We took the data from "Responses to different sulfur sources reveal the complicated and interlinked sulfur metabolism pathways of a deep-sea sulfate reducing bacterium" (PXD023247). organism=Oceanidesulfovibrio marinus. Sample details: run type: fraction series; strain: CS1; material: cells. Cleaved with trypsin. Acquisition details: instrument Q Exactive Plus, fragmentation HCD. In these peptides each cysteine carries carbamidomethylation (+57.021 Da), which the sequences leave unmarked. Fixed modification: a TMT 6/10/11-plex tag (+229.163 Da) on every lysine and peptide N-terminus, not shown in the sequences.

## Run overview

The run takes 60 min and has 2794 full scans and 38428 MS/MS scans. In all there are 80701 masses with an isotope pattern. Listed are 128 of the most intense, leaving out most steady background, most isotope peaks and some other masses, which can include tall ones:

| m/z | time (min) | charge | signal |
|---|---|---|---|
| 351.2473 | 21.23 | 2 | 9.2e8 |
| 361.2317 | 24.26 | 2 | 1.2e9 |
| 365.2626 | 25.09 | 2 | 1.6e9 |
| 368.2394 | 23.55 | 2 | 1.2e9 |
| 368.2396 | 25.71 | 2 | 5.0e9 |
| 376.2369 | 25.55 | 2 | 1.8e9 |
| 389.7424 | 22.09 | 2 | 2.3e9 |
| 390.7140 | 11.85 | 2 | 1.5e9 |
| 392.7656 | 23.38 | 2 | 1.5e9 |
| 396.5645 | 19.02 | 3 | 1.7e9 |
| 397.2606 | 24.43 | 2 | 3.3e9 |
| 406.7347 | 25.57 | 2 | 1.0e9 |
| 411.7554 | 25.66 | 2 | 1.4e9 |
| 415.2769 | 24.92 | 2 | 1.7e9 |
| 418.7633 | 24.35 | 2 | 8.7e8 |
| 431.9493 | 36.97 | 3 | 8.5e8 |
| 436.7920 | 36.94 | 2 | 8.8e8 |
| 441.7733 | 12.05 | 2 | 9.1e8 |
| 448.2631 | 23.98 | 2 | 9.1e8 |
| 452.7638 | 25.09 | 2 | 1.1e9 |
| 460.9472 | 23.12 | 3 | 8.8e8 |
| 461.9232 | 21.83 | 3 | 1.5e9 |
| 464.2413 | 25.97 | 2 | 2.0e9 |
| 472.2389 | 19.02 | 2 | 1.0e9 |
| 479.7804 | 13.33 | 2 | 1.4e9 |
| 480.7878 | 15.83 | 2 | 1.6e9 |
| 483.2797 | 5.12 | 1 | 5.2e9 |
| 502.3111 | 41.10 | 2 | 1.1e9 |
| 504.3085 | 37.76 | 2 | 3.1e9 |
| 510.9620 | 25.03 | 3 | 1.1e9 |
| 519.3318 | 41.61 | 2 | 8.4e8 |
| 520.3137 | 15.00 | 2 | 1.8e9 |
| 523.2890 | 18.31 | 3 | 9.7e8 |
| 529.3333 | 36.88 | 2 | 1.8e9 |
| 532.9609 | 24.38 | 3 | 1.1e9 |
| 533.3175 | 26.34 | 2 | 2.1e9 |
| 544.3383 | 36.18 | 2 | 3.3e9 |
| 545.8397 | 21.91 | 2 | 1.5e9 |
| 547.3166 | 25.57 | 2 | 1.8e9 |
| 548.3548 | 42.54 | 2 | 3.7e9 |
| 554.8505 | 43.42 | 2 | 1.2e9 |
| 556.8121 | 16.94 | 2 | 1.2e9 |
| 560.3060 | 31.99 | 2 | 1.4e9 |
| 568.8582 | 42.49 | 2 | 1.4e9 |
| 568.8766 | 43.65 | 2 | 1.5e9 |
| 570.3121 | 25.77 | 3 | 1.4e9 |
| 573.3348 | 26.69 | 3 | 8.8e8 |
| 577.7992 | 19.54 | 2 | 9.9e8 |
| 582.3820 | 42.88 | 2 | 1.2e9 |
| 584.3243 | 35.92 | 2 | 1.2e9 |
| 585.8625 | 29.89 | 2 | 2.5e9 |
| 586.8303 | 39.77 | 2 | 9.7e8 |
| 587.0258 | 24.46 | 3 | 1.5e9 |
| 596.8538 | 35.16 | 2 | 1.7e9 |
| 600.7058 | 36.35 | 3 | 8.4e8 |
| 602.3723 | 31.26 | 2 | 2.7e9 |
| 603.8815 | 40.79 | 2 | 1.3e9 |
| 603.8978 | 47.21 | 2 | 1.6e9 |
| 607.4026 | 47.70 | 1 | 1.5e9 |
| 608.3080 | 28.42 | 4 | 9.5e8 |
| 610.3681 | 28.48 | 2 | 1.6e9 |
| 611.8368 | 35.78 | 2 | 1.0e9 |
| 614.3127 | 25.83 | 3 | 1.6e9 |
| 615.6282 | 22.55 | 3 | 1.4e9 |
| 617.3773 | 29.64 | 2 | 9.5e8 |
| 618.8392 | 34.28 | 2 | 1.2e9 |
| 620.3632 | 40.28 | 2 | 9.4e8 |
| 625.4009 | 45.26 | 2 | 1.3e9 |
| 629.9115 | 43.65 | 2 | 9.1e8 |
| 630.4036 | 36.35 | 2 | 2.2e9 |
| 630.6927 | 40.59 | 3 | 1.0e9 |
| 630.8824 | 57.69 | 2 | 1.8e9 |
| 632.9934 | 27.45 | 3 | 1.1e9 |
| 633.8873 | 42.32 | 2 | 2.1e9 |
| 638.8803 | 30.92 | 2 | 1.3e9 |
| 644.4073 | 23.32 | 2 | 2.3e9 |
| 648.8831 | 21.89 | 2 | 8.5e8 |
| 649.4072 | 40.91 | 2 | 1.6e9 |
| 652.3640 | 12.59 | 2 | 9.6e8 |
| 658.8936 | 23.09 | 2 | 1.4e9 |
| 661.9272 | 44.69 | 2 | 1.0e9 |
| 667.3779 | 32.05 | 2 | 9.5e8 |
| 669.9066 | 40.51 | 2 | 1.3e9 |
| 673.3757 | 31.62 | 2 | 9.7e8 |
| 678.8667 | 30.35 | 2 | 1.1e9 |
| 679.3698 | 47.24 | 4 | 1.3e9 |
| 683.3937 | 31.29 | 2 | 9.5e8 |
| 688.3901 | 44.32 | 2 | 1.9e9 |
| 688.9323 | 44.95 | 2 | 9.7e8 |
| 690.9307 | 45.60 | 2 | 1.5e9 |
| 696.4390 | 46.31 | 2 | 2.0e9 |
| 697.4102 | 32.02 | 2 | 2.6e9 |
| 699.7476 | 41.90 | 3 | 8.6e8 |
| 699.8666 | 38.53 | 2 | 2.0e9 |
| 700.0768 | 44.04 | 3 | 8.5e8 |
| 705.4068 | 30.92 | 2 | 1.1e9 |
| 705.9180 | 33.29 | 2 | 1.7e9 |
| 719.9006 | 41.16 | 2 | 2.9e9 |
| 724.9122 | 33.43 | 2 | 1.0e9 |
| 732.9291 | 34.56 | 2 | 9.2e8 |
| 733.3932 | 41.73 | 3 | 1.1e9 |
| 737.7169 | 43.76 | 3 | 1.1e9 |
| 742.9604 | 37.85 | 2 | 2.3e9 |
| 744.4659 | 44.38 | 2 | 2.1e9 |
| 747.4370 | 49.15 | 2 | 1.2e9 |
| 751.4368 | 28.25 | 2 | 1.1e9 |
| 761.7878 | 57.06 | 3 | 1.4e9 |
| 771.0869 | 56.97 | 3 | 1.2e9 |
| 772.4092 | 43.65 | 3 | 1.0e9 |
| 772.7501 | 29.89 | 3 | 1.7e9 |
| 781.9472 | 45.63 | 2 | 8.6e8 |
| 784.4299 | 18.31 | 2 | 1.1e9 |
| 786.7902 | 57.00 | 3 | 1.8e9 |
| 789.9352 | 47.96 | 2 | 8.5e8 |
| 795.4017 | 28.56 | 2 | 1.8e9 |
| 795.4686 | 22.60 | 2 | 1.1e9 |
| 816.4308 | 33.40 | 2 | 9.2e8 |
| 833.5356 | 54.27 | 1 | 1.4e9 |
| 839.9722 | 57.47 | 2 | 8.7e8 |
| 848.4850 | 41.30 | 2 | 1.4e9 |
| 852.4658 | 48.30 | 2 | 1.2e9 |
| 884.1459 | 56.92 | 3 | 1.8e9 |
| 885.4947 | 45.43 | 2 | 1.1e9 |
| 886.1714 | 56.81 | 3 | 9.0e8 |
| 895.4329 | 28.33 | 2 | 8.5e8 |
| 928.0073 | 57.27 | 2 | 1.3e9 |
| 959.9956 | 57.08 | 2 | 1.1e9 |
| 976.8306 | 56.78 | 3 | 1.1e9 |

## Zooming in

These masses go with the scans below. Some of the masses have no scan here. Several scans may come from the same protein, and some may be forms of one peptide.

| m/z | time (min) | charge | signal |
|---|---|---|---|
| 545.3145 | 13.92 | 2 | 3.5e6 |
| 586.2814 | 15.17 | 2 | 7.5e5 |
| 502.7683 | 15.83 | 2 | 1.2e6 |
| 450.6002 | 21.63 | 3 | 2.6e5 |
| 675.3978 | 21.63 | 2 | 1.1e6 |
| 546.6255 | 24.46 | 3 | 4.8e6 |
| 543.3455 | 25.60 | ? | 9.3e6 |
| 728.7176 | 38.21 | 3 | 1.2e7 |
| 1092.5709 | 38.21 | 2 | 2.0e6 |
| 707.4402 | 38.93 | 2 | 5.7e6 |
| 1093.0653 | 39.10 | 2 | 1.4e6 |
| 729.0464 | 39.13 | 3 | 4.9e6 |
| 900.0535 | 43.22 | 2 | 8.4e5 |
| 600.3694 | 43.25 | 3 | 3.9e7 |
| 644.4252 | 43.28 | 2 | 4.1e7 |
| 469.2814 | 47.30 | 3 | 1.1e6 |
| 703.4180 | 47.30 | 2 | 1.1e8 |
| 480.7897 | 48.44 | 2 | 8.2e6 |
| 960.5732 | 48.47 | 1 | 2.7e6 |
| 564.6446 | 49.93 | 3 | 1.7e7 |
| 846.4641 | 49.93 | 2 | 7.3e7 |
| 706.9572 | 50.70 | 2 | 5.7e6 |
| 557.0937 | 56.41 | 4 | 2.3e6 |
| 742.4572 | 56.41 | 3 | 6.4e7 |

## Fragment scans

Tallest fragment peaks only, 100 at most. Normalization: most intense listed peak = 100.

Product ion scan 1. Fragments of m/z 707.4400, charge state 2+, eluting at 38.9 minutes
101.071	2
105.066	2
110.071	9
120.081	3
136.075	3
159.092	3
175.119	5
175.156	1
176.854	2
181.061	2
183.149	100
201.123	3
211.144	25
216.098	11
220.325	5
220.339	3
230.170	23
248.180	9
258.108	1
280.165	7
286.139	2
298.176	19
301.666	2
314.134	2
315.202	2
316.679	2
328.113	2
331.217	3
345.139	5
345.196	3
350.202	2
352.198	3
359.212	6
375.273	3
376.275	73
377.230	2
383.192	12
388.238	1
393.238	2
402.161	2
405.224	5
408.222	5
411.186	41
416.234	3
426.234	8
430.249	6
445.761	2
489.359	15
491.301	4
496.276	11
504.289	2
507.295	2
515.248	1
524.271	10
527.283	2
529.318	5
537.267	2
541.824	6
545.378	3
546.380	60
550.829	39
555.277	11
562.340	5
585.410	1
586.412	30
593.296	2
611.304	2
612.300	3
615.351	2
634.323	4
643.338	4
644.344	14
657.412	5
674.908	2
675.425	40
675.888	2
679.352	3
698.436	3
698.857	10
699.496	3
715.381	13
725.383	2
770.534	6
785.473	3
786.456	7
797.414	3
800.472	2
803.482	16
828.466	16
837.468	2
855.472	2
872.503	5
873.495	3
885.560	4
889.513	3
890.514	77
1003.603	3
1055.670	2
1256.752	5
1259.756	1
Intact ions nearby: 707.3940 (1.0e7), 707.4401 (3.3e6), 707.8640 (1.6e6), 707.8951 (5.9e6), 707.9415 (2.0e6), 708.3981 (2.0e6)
Annotation: 230.170 [cleaved tag], 286.139 [int AVD], 331.217 [a1], 359.212 [b1], 376.275 [y1], 430.249 [b2], 489.359 [y2], 529.318 [b3], 586.412 [y3], 644.344 [b4], 698.436 [prec-H2O(2+)], 699.496 [y4], 715.381 [b5], 770.534 [y5], 800.472 [a6], 828.466 [b6], 885.560 [y6], 1055.670 [y8]
Assignment: EAVDAIPLK (confident, 99%)
From: C4-dicarboxylate ABC transporter (DQK91_02275, A0A6P1ZQB6)

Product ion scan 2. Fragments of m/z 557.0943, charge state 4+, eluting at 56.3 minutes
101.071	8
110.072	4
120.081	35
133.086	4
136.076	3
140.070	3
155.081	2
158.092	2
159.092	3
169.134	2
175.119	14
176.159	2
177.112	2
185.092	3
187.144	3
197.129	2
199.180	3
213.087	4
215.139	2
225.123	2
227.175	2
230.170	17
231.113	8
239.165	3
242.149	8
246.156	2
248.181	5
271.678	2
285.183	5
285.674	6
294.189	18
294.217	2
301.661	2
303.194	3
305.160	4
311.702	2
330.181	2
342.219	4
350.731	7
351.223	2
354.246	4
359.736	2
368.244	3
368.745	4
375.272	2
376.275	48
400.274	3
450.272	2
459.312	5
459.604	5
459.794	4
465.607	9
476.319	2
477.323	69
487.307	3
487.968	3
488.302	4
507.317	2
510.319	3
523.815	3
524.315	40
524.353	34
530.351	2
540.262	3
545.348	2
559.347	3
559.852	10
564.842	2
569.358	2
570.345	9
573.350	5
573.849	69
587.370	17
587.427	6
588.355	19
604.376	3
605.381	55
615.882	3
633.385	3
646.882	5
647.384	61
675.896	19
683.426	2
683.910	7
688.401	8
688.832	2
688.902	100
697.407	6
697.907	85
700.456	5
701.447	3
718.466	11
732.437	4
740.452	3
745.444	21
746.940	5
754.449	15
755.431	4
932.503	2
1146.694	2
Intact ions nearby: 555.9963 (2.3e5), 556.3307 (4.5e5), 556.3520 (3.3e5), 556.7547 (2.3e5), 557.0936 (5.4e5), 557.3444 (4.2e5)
Annotation: 101.071 [Imm-Q], 120.081 [Imm-F], 187.144 [int TL-CO], 197.129 [int TL-H2O], 199.180 [int LL-CO], 215.139 [int TL], 227.175 [int LL], 230.170 [cleaved tag], 239.165 [y2(2+)], 242.149 [int LQ], 294.189 [y3-H2O(2+)], 294.217 [b1(2+)], 303.194 [y3(2+)], 350.731 [y4-H2O(2+)], 351.223 [y4-NH3(2+)], 359.736 [y4(2+)], 376.275 [y1], 459.312 [y2-H2O], 459.794 [b4(2+)], 477.323 [y2], 524.315 [b5(2+)], 564.842 [b6-H2O(2+)], 573.849 [b6(2+)], 587.370 [y3-H2O], 587.427 [b1], 588.355 [y3-NH3], 605.381 [y3], 647.384 [b7(2+)], 688.902 [b8-H2O(2+)], 697.907 [b8(2+)], 700.456 [y4-H2O], 718.466 [y4], 745.444 [b9-H2O(2+)], 754.449 [b9(2+)], 1146.694 [b6]
Assignment: KPFSEVFTLLQTK (confident, 99%)
From: C4-dicarboxylate ABC transporter (DQK91_02275, A0A6P1ZQB6)

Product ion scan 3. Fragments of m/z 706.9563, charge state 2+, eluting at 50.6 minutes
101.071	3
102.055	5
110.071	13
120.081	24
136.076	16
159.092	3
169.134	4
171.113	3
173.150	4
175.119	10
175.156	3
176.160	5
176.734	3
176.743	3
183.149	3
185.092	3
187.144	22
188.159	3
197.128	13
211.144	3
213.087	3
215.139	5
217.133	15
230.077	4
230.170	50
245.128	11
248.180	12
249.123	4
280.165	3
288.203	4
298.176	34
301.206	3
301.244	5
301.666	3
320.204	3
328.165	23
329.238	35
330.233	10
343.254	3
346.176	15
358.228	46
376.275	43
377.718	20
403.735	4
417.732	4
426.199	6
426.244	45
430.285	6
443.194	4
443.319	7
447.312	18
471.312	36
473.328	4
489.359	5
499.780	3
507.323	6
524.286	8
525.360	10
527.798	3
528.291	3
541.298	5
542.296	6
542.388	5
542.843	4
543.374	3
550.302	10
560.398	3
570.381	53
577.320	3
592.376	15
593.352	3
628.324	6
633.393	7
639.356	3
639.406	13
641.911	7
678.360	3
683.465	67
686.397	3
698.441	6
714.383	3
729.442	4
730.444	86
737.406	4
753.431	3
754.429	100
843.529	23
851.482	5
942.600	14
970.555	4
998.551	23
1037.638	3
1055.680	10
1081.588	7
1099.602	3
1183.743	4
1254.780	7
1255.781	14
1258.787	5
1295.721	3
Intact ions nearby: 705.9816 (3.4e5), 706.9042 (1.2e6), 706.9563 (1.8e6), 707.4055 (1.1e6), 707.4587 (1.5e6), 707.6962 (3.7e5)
Annotation: 101.071 [Imm-Q], 159.092 [Imm-W], 230.170 [cleaved tag], 330.233 [a1], 358.228 [b1], 376.275 [y1], 430.285 [y2-NH3], 443.319 [a2], 447.312 [y2], 471.312 [b2], 542.388 [a3], 570.381 [b3], 633.393 [y3], 683.465 [b4], 698.441 [prec-NH3(2+)], 730.444 [y4], 843.529 [y5], 942.600 [y6], 1037.638 [b7], 1055.680 [y7]
Assignment: QIVLPWAK (confident, 99%)
From: FtsX-like permease family protein (E8L03_00590, A0ABX6NA96)

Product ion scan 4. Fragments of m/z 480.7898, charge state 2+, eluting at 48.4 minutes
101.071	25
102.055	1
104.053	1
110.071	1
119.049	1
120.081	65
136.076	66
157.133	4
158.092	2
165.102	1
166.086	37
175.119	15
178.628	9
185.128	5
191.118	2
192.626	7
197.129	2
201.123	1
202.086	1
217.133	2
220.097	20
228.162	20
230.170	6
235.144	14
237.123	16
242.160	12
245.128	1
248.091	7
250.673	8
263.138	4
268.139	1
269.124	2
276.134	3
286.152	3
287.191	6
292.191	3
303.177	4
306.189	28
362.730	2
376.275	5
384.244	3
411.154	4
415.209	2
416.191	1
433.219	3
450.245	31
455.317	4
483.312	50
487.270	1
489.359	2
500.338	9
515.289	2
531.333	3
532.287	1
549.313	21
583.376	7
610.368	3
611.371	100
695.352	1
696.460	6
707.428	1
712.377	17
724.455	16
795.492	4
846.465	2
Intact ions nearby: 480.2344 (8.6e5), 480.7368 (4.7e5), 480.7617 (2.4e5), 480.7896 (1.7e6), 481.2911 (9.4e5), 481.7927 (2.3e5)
Annotation: 101.071 [Imm-Q], 120.081 [Imm-F], 157.133 [int LA-CO], 166.086 [y1], 185.128 [int LA], 197.129 [int PV], 230.170 [cleaved tag], 237.123 [y2], 287.191 [b1], 384.244 [b2], 455.317 [a3], 483.312 [b3], 583.376 [a4], 611.371 [b4], 696.460 [a5], 707.428 [b5-NH3], 724.455 [b5], 795.492 [b6]
Assignment: GPVQLAF (confident, 99%)
From: Type I-C CRISPR-associated protein Cas7/Csd2 (cas7c, A0ABX6NI78)

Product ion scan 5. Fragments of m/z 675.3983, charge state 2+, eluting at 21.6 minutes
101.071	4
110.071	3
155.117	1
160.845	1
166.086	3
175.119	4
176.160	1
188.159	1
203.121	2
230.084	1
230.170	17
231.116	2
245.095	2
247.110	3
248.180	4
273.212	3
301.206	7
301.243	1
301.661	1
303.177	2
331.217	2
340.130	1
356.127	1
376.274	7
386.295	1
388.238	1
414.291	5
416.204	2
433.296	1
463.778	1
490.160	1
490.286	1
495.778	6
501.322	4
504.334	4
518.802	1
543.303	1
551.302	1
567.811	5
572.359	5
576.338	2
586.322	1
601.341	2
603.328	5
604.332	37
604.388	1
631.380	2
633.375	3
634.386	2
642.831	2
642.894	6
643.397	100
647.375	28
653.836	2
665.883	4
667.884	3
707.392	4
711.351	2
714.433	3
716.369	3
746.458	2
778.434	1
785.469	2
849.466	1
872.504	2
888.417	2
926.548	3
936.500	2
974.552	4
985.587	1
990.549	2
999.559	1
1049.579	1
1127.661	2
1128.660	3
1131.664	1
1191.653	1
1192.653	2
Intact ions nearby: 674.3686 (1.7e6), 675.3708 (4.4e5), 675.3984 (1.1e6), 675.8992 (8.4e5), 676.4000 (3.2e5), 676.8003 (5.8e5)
Annotation: 230.170 [cleaved tag], 273.212 [a1], 301.206 [b1], 376.274 [y1], 386.295 [a2], 414.291 [b2], 501.322 [b3], 572.359 [b4], 643.397 [b5], 707.392 [y4], 714.433 [y5-CH4SO], 778.434 [y5], 785.469 [y6-CH4SO], 849.466 [y6], 872.504 [y7-CH4SO], 936.500 [y7], 985.587 [y8-CH4SO], 1049.579 [y8]
Assignment: ALSAAPSM[Oxidation]K (probable, 95%)
From: FAD-dependent oxidoreductase (E8L03_18010, A0ABX6NJ63)

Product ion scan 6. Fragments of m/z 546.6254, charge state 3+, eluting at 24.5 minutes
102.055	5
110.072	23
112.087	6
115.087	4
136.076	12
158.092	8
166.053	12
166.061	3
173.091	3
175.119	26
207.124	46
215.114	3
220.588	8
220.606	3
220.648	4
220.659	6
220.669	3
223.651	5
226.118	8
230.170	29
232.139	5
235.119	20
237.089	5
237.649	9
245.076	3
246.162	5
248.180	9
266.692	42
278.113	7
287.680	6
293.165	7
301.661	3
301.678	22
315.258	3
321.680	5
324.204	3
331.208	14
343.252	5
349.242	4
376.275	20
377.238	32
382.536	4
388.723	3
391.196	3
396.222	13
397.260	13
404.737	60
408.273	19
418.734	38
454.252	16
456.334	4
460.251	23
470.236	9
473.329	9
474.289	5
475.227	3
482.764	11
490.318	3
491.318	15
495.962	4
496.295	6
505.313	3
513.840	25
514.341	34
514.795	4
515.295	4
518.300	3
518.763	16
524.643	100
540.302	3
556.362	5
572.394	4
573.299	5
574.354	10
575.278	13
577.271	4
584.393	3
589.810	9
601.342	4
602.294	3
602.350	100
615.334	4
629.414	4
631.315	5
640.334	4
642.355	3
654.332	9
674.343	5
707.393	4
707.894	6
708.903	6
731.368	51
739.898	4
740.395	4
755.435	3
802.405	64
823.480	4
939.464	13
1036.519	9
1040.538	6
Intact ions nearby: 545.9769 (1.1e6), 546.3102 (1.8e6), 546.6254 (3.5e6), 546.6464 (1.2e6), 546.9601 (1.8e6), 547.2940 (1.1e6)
Annotation: 102.055 [Imm-E], 110.072 [Imm-H], 112.087 [Imm-R-NH3], 158.092 [y1-NH3], 175.119 [y1], 207.124 [int PH-CO], 215.114 [y2-NH3], 226.118 [int PQ], 230.170 [cleaved tag], 232.139 [y2], 235.119 [int PH], 245.076 [int DE], 331.208 [y3], 349.242 [a1], 377.238 [b1], 418.734 [b5(2+)], 454.252 [b6(2+)], 460.251 [y4], 470.236 [y9(2+)], 474.289 [b2], 482.764 [b7(2+)], 518.763 [y10(2+)], 574.354 [a3], 575.278 [y5], 577.271 [int PHAGVD], 589.810 [b9(2+)], 602.350 [b3], 631.315 [y12(2+)], 654.332 [b10(2+)], 674.343 [y6], 731.368 [y7], 802.405 [y8], 939.464 [y9], 1036.519 [y10]
Assignment: FPQPHAGVDEVGR (confident, 99%)
From: Ribonuclease HII (rnhB, A0A6P1ZPE1)

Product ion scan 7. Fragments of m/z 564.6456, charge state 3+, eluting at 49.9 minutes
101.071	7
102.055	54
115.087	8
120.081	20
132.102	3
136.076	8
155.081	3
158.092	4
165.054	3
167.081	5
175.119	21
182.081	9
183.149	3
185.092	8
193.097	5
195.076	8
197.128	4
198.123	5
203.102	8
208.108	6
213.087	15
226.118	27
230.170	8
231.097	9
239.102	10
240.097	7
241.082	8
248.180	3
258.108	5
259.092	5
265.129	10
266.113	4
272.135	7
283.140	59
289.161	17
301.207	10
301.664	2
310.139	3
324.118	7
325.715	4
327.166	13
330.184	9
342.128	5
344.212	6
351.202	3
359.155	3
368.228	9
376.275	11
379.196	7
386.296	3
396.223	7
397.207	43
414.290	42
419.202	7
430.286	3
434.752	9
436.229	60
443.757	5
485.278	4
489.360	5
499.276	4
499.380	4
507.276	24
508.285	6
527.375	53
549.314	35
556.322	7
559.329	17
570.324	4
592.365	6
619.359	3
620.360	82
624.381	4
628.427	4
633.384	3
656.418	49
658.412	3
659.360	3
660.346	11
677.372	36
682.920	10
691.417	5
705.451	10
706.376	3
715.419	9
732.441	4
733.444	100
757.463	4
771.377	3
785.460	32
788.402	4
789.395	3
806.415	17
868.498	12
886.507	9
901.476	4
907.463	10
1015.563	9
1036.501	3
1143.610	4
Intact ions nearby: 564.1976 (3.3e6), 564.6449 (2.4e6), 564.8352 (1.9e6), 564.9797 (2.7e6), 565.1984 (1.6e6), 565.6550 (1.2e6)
Annotation: 101.071 [Imm-Q], 102.055 [Imm-E], 120.081 [Imm-F], 158.092 [y1-NH3], 175.119 [y1], 230.170 [cleaved tag], 272.135 [y2-NH3], 289.161 [y2], 301.207 [b1], 359.155 [int TEQ], 386.296 [a2], 414.290 [b2], 419.202 [y3-NH3], 436.229 [y3], 499.380 [a3], 527.375 [b3], 549.314 [y4], 628.427 [a4], 656.418 [b4], 660.346 [y5-NH3], 677.372 [y5], 757.463 [a5], 785.460 [b5], 788.402 [y6-H2O], 789.395 [y6-NH3], 806.415 [y6], 868.498 [b6-H2O], 886.507 [b6], 907.463 [y7], 1036.501 [y8], 1143.610 [b8]
Assignment: ALIEETEQIFNR (confident, 99%)
From: FAD-dependent oxidoreductase (E8L03_18010, A0ABX6NJ63)

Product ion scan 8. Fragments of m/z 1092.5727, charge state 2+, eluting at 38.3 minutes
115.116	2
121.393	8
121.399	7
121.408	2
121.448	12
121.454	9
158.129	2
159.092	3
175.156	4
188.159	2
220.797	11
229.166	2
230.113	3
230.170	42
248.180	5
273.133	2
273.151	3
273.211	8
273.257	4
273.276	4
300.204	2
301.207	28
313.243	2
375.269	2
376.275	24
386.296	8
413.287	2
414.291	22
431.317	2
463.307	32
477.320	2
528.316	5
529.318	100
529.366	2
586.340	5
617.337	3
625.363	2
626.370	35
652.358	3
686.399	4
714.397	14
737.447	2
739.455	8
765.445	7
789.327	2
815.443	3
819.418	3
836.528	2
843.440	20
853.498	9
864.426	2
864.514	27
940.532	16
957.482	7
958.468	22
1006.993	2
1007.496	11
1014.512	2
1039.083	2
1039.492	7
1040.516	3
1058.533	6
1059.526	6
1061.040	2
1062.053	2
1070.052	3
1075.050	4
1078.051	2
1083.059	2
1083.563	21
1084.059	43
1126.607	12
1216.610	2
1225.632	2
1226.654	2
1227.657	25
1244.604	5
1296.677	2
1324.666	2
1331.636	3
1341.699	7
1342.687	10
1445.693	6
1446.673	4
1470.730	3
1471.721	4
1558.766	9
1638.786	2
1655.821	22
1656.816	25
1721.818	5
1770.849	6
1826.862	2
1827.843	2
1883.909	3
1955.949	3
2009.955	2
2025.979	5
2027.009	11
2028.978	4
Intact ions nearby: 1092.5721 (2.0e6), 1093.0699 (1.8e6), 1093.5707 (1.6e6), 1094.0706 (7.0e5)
Annotation: 159.092 [Imm-W], 230.170 [cleaved tag], 273.211 [a1], 301.207 [b1], 376.275 [y1], 386.296 [a2], 414.291 [b2], 463.307 [y2], 529.318 [b3], 586.340 [b4], 626.370 [y3], 686.399 [a5], 714.397 [b5], 739.455 [y4], 815.443 [a6], 843.440 [b6], 853.498 [y5], 940.532 [y6], 957.482 [b7], 1040.516 [b8-H2O], 1058.533 [b8], 1083.563 [prec-H2O(2+)], 1084.059 [prec-NH3(2+)], 1126.607 [y7], 1216.610 [a9], 1227.657 [y8], 1244.604 [b9], 1324.666 [y9-NH3], 1331.636 [b10], 1341.699 [y9], 1445.693 [b11], 1470.730 [y10], 1471.721 [y10 M+1], 1558.766 [b12], 1638.786 [y12-NH3], 1655.821 [y12], 1656.816 [y12 M+1], 1721.818 [b13], 1770.849 [y13]
Assignment: AIDGQENTWSNIYSK (confident, 99%)
From: C4-dicarboxylate ABC transporter (DQK91_02275, A0A6P1ZQB6)

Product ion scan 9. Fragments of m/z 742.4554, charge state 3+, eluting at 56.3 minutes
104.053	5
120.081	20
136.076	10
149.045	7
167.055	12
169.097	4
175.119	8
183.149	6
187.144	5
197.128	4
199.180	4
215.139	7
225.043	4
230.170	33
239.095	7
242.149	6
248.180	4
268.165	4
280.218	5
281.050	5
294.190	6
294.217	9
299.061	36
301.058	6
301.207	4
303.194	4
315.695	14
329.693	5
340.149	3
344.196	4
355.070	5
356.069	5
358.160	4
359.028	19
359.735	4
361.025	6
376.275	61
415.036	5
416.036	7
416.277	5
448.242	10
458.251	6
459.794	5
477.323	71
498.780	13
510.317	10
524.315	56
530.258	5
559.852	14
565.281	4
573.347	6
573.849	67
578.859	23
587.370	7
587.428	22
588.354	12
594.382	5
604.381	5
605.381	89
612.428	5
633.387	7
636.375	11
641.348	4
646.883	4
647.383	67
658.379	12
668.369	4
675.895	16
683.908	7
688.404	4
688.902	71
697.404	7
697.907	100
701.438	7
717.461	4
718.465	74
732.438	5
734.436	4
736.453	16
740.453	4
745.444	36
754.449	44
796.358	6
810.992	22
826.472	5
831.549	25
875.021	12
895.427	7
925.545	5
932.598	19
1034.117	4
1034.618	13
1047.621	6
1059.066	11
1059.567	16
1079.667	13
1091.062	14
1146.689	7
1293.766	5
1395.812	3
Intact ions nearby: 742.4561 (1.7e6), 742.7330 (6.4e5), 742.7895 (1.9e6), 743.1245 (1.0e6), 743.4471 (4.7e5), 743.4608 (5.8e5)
The same neutral mass as scan 2, in a different charge state and at about the same time. The peaks in common include that scan's b8(2+), b9(2+), y1, y2, y3, y3(2+), y4 and y4(2+).
Annotation: 120.081 [Imm-F], 187.144 [int TL-CO], 197.128 [int TL-H2O], 215.139 [int TL], 230.170 [cleaved tag], 242.149 [int LQ], 294.190 [y3-H2O(2+)], 294.217 [b1(2+)], 303.194 [y3(2+)], 359.735 [y4(2+)], 376.275 [y1], 416.277 [b3(2+)], 459.794 [b4(2+)], 477.323 [y2], 524.315 [b5(2+)], 573.849 [b6(2+)], 587.370 [y3-H2O], 587.428 [b1], 588.354 [y3-NH3], 605.381 [y3], 647.383 [b7(2+)], 688.902 [b8-H2O(2+)], 697.907 [b8(2+)], 701.438 [y4-NH3], 718.465 [y4], 736.453 [prec-H2O(3+)], 745.444 [b9-H2O(2+)], 754.449 [b9(2+)], 810.992 [b10(2+)], 831.549 [b3], 875.021 [b11(2+)], 925.545 [b12(2+)], 932.598 [y6], 1047.621 [b5], 1079.667 [y7], 1146.689 [b6], 1293.766 [b7]
Assignment: KPFSEVFTLLQTK (confident, 99%)
From: C4-dicarboxylate ABC transporter (DQK91_02275, A0A6P1ZQB6)

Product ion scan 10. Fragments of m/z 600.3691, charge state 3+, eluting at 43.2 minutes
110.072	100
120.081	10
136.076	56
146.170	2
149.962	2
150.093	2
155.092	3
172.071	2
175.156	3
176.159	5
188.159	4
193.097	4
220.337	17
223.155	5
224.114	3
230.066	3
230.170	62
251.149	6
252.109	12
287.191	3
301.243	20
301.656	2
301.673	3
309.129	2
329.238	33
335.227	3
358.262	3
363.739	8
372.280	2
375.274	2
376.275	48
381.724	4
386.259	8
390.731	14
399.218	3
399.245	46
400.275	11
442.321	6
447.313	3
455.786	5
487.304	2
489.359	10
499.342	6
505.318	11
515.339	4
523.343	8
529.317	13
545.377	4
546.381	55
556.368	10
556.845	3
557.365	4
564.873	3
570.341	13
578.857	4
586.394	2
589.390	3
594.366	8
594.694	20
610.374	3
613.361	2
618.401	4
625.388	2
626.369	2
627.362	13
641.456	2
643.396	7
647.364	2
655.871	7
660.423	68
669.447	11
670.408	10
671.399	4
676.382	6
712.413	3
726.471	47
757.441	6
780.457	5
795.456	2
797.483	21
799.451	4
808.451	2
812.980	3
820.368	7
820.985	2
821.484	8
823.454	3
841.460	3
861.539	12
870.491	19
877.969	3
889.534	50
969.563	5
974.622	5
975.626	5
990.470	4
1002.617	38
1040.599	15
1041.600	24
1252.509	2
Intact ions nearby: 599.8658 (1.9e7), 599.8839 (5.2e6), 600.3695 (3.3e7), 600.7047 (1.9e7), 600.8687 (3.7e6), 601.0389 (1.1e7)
Annotation: 110.072 [Imm-H], 136.076 [Imm-Y], 172.071 [int NG], 223.155 [int LH-CO], 224.114 [int HN-CO], 230.170 [cleaved tag], 251.149 [int LH], 252.109 [int HN], 287.191 [b1], 309.129 [int HNG], 358.262 [a2], 376.275 [y1], 386.259 [b2], 390.731 [y5-NH3(2+)], 399.245 [y5(2+)], 455.786 [y6(2+)], 489.359 [y2], 499.342 [b3], 546.381 [y3], 556.368 [b4], 570.341 [b9(2+)], 594.366 [prec-H2O(3+)], 594.694 [prec-NH3(3+)], 627.362 [b10(2+)], 641.456 [a5], 643.396 [y4-NH3], 647.364 [b11-NH3(2+)], 655.871 [b11(2+)], 660.423 [y4], 669.447 [b5], 712.413 [b12(2+)], 726.471 [b6], 780.457 [y5-NH3], 797.483 [y5], 861.539 [a7], 889.534 [b7], 974.622 [a8], 975.626 [a8 M+1], 1002.617 [b8]
Assignment: GVLGLGYLHNGLK (confident, 99%)
From: C4-dicarboxylate ABC transporter (DQK91_02275, A0A6P1ZQB6)

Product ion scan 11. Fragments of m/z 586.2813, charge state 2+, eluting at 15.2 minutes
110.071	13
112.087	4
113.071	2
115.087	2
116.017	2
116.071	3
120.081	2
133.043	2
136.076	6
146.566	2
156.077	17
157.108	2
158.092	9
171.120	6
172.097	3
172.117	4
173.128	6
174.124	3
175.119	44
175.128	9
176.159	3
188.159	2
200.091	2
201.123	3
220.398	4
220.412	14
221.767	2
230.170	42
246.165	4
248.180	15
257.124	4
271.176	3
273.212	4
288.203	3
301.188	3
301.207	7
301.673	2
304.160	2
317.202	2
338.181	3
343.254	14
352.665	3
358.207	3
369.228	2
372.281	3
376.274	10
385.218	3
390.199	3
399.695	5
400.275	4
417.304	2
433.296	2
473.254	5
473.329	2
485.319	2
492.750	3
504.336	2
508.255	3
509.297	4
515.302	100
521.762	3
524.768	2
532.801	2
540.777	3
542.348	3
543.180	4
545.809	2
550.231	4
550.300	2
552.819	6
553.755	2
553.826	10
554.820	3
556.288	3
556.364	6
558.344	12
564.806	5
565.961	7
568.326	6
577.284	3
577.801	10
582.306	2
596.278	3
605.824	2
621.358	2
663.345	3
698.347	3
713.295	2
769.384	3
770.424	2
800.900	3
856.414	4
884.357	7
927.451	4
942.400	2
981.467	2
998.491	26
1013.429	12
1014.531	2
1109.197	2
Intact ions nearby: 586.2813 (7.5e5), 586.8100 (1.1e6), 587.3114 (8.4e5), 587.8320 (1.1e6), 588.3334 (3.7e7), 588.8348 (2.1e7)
Annotation: 112.087 [Imm-R-NH3], 133.043 [Imm-C(cam)], 136.076 [Imm-Y], 157.108 [y1-H2O], 158.092 [y1-NH3], 175.119 [y1], 230.170 [cleaved tag], 271.176 [y2-NH3], 288.203 [y2], 385.218 [y3-NH3], 390.199 [b1], 550.231 [b2], 713.295 [b3], 884.357 [b5]
Assignment: CCYGNLR (possible, 45%); something unlisted (possible, 55%)
From: CoB--CoM heterodisulfide reductase (E8L03_18770, A0ABX6NJI8), if the peptide is right

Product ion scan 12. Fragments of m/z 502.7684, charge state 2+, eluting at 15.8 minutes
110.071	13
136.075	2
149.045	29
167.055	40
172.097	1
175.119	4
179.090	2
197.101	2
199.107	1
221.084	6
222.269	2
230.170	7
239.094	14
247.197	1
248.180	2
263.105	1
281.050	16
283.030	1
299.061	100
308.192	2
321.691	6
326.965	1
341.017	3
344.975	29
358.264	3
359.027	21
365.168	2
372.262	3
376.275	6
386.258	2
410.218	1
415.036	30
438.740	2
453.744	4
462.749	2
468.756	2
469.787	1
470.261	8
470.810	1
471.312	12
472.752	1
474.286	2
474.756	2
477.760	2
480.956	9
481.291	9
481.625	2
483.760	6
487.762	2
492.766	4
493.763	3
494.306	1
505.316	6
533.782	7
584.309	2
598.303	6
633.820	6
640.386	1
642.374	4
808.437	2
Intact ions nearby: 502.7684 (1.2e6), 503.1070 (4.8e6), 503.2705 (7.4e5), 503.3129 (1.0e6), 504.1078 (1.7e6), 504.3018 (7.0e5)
Annotation: no ion series assigned
Assignment: no peptide assigned

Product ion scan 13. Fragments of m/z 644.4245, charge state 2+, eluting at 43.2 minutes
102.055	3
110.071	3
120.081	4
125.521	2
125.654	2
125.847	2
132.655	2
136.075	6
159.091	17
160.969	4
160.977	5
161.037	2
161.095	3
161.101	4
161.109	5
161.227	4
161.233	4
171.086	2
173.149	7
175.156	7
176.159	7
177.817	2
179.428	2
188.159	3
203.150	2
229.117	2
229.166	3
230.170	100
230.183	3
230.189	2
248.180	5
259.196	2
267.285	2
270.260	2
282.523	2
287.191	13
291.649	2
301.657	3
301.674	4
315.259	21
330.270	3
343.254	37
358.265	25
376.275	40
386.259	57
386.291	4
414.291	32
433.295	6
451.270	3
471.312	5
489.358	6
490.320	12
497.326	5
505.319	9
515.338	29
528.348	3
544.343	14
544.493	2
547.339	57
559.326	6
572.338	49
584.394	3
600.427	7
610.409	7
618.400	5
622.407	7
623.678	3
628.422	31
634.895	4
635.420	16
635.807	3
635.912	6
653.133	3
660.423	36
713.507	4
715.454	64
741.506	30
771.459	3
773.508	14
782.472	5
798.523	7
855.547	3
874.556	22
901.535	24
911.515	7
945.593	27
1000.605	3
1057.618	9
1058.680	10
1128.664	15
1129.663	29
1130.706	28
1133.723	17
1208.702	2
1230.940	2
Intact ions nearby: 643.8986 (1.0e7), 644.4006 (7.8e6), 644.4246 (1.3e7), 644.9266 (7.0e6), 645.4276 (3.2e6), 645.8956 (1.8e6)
Annotation: 230.170 [cleaved tag], 315.259 [a1], 343.254 [b1], 358.265 [y1-H2O], 376.275 [y1], 414.291 [b2], 433.295 [y2], 490.320 [y3], 497.326 [b3-H2O], 515.338 [b3], 547.339 [y4], 600.427 [a4], 610.409 [b4-H2O], 628.422 [b4], 635.420 [prec-H2O(2+)], 635.912 [prec-NH3(2+)], 660.423 [y5], 713.507 [a5], 741.506 [b5], 773.508 [y6], 798.523 [b6], 855.547 [b7], 874.556 [y7], 945.593 [y8]
Assignment: LATLIGGGK (confident, 99%)
From: FAD-dependent oxidoreductase (E8L03_18010, A0ABX6NJ63)

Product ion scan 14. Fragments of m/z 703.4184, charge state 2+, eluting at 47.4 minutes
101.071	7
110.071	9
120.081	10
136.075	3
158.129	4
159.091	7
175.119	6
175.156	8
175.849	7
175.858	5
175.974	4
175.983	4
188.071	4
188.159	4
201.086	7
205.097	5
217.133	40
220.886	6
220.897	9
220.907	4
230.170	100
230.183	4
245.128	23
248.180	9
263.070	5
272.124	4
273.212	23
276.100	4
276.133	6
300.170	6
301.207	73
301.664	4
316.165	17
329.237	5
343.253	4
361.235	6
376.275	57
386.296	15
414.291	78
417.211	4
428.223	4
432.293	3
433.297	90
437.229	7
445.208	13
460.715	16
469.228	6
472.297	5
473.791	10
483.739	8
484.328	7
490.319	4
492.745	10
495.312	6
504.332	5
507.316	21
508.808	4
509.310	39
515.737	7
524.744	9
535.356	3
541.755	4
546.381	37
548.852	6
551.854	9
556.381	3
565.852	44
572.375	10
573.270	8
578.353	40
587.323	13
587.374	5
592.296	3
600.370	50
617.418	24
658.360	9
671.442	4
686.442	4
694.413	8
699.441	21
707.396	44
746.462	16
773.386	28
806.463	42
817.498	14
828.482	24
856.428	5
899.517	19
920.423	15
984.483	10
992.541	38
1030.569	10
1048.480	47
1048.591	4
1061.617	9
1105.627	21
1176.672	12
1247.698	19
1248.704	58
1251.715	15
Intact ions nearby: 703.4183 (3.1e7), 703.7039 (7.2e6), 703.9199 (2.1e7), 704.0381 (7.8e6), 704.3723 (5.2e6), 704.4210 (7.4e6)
Annotation: 159.091 [Imm-W], 230.170 [cleaved tag], 273.212 [a1], 301.207 [b1], 376.275 [y1], 386.296 [a2], 414.291 [b2], 507.316 [y2], 572.375 [a3], 578.353 [y3], 600.370 [b3], 671.442 [a4], 694.413 [prec-H2O(2+)], 699.441 [b4], 707.396 [y4], 806.463 [y5], 828.482 [b5], 899.517 [b6], 992.541 [y6], 1105.627 [y7]
Assignment: ALWVEAMK (confident, 99%)
From: C4-dicarboxylate ABC transporter (DQK91_02275, A0A6P1ZQB6)

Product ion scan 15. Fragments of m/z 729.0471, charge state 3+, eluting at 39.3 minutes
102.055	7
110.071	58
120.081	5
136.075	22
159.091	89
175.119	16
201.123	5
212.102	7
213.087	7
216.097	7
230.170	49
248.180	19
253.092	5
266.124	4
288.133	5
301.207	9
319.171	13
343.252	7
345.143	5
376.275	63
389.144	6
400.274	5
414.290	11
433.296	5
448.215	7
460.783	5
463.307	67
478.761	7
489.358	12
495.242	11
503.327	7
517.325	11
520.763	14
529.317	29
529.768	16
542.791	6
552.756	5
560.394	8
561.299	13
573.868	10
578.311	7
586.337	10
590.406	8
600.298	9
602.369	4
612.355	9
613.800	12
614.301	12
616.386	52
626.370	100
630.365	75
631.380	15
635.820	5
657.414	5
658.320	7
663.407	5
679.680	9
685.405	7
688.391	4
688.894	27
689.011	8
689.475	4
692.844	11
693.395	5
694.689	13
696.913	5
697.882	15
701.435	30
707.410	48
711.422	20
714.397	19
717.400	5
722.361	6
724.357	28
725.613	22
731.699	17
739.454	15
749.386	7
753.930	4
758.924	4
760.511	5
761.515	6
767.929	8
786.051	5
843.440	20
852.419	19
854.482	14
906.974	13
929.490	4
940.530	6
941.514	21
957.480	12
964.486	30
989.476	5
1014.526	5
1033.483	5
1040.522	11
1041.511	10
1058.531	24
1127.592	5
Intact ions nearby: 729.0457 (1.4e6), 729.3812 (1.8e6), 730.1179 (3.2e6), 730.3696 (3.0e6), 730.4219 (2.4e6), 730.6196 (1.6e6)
Against scan 8, this peptide measures about 0.99 Da heavier. Shared peaks include scan 8's b5, b6, b7, b8, y1, y2, y3 and y4. Moved by the same mass: that scan's y5 to 854.482, y6 to 941.514, y7 to 1127.592.
Annotation: 102.055 [Imm-E], 136.075 [Imm-Y], 159.091 [Imm-W], 230.170 [cleaved tag], 301.207 [b1], 376.275 [y1], 389.144 [int WSN[Deamidated]], 414.290 [b2], 463.307 [y2], 529.317 [b3], 586.337 [b4], 626.370 [y3], 714.397 [b5], 739.454 [y4], 843.440 [b6], 854.482 [y5], 929.490 [a7], 941.514 [y6], 957.480 [b7], 1040.522 [b8-H2O], 1041.511 [b8-NH3], 1058.531 [b8], 1127.592 [y7]
Assignment: AIDGQENTWSN[Deamidated]IYSK (confident, 99%)
From: C4-dicarboxylate ABC transporter (DQK91_02275, A0A6P1ZQB6)

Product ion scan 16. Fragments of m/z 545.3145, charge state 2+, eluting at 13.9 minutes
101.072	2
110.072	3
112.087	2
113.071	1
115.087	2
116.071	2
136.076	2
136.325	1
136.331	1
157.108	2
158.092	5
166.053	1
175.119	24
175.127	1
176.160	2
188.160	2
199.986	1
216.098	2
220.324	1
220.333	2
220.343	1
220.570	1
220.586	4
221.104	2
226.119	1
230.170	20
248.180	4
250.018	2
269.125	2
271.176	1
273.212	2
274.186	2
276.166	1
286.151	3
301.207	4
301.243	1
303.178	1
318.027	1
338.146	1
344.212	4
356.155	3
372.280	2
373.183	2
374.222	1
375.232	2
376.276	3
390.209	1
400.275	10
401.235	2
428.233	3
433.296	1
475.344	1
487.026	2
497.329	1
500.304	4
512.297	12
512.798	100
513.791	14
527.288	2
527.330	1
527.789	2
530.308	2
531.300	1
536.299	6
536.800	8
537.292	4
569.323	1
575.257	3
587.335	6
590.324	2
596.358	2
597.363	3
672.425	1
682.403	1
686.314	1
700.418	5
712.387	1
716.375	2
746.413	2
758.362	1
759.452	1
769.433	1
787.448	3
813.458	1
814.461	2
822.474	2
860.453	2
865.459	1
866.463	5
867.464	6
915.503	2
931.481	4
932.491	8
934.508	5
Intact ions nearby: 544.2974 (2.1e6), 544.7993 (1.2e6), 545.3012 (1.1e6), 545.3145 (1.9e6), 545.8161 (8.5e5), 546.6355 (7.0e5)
Annotation: 101.072 [Imm-Q], 112.087 [Imm-R-NH3], 157.108 [y1-H2O], 158.092 [y1-NH3], 175.119 [y1], 230.170 [cleaved tag], 286.151 [y2-NH3], 303.178 [y2], 344.212 [b1], 373.183 [y3-NH3], 390.209 [y3], 401.235 [b2], 500.304 [b3], 536.800 [prec-NH3(2+)], 569.323 [b4-H2O], 587.335 [b4], 590.324 [y5], 672.425 [a5], 682.403 [b5-H2O], 700.418 [b5], 746.413 [y7], 759.452 [a6], 769.433 [b6-H2O], 787.448 [b6], 915.503 [b7]
Assignment: NGVSLSQR (confident, 99%)
From: FAD-dependent oxidoreductase (E8L03_18010, A0ABX6NJ63)

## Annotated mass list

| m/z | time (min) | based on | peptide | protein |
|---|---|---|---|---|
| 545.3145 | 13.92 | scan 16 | NGVSLSQR | FAD-dependent oxidoreductase (A0ABX6NJ63) |
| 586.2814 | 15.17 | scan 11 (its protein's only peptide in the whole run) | CCYGNLR (only a guess) | CoB--CoM heterodisulfide reductase (A0ABX6NJI8), if the peptide is right (rests on one peptide) |
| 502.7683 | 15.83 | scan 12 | no label | - |
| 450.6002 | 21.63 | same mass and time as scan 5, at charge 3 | ALSAAPSM[Oxidation]K | FAD-dependent oxidoreductase (A0ABX6NJ63) |
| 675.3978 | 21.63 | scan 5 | ALSAAPSM[Oxidation]K | FAD-dependent oxidoreductase (A0ABX6NJ63) |
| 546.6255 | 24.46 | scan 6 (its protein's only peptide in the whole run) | FPQPHAGVDEVGR | rnhB (rests on one peptide) |
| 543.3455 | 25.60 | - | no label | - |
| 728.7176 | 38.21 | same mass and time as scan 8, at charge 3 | AIDGQENTWSNIYSK | C4-dicarboxylate ABC transporter (A0A6P1ZQB6) |
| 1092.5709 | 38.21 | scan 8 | AIDGQENTWSNIYSK | C4-dicarboxylate ABC transporter (A0A6P1ZQB6) |
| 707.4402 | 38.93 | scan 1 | EAVDAIPLK | C4-dicarboxylate ABC transporter (A0A6P1ZQB6) |
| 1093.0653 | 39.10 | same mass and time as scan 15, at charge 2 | AIDGQENTWSN[Deamidated]IYSK | C4-dicarboxylate ABC transporter (A0A6P1ZQB6) |
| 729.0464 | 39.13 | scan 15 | AIDGQENTWSN[Deamidated]IYSK | C4-dicarboxylate ABC transporter (A0A6P1ZQB6) |
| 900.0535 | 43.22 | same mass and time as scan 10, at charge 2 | GVLGLGYLHNGLK | C4-dicarboxylate ABC transporter (A0A6P1ZQB6) |
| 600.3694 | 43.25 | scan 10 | GVLGLGYLHNGLK | C4-dicarboxylate ABC transporter (A0A6P1ZQB6) |
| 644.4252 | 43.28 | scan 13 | LATLIGGGK | FAD-dependent oxidoreductase (A0ABX6NJ63) |
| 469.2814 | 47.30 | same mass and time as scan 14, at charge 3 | ALWVEAMK | C4-dicarboxylate ABC transporter (A0A6P1ZQB6) |
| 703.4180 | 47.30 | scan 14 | ALWVEAMK | C4-dicarboxylate ABC transporter (A0A6P1ZQB6) |
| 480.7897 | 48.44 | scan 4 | GPVQLAF | cas7c |
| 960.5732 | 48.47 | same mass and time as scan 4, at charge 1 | GPVQLAF | cas7c |
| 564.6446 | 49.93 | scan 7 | ALIEETEQIFNR | FAD-dependent oxidoreductase (A0ABX6NJ63) |
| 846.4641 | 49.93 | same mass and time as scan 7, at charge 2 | ALIEETEQIFNR | FAD-dependent oxidoreductase (A0ABX6NJ63) |
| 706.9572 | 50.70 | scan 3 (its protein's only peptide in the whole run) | QIVLPWAK | FtsX-like permease family protein (A0ABX6NA96) (rests on one peptide) |
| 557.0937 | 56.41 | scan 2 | KPFSEVFTLLQTK | C4-dicarboxylate ABC transporter (A0A6P1ZQB6) |
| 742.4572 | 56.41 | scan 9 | KPFSEVFTLLQTK | C4-dicarboxylate ABC transporter (A0A6P1ZQB6) |

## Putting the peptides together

- Scans 1, 2, 8, 9, 10, 14 and 15: 5 peptides of C4-dicarboxylate ABC transporter (DQK91_02275, A0A6P1ZQB6). These scans cover residues 138-150, 182-218 and 300-307 of its 330 residues.
- Scans 5, 7, 13 and 16: 4 peptides of FAD-dependent oxidoreductase (E8L03_18010, A0ABX6NJ63). These scans cover residues 26-34, 102-113, 223-230 and 330-338 of its 468 residues.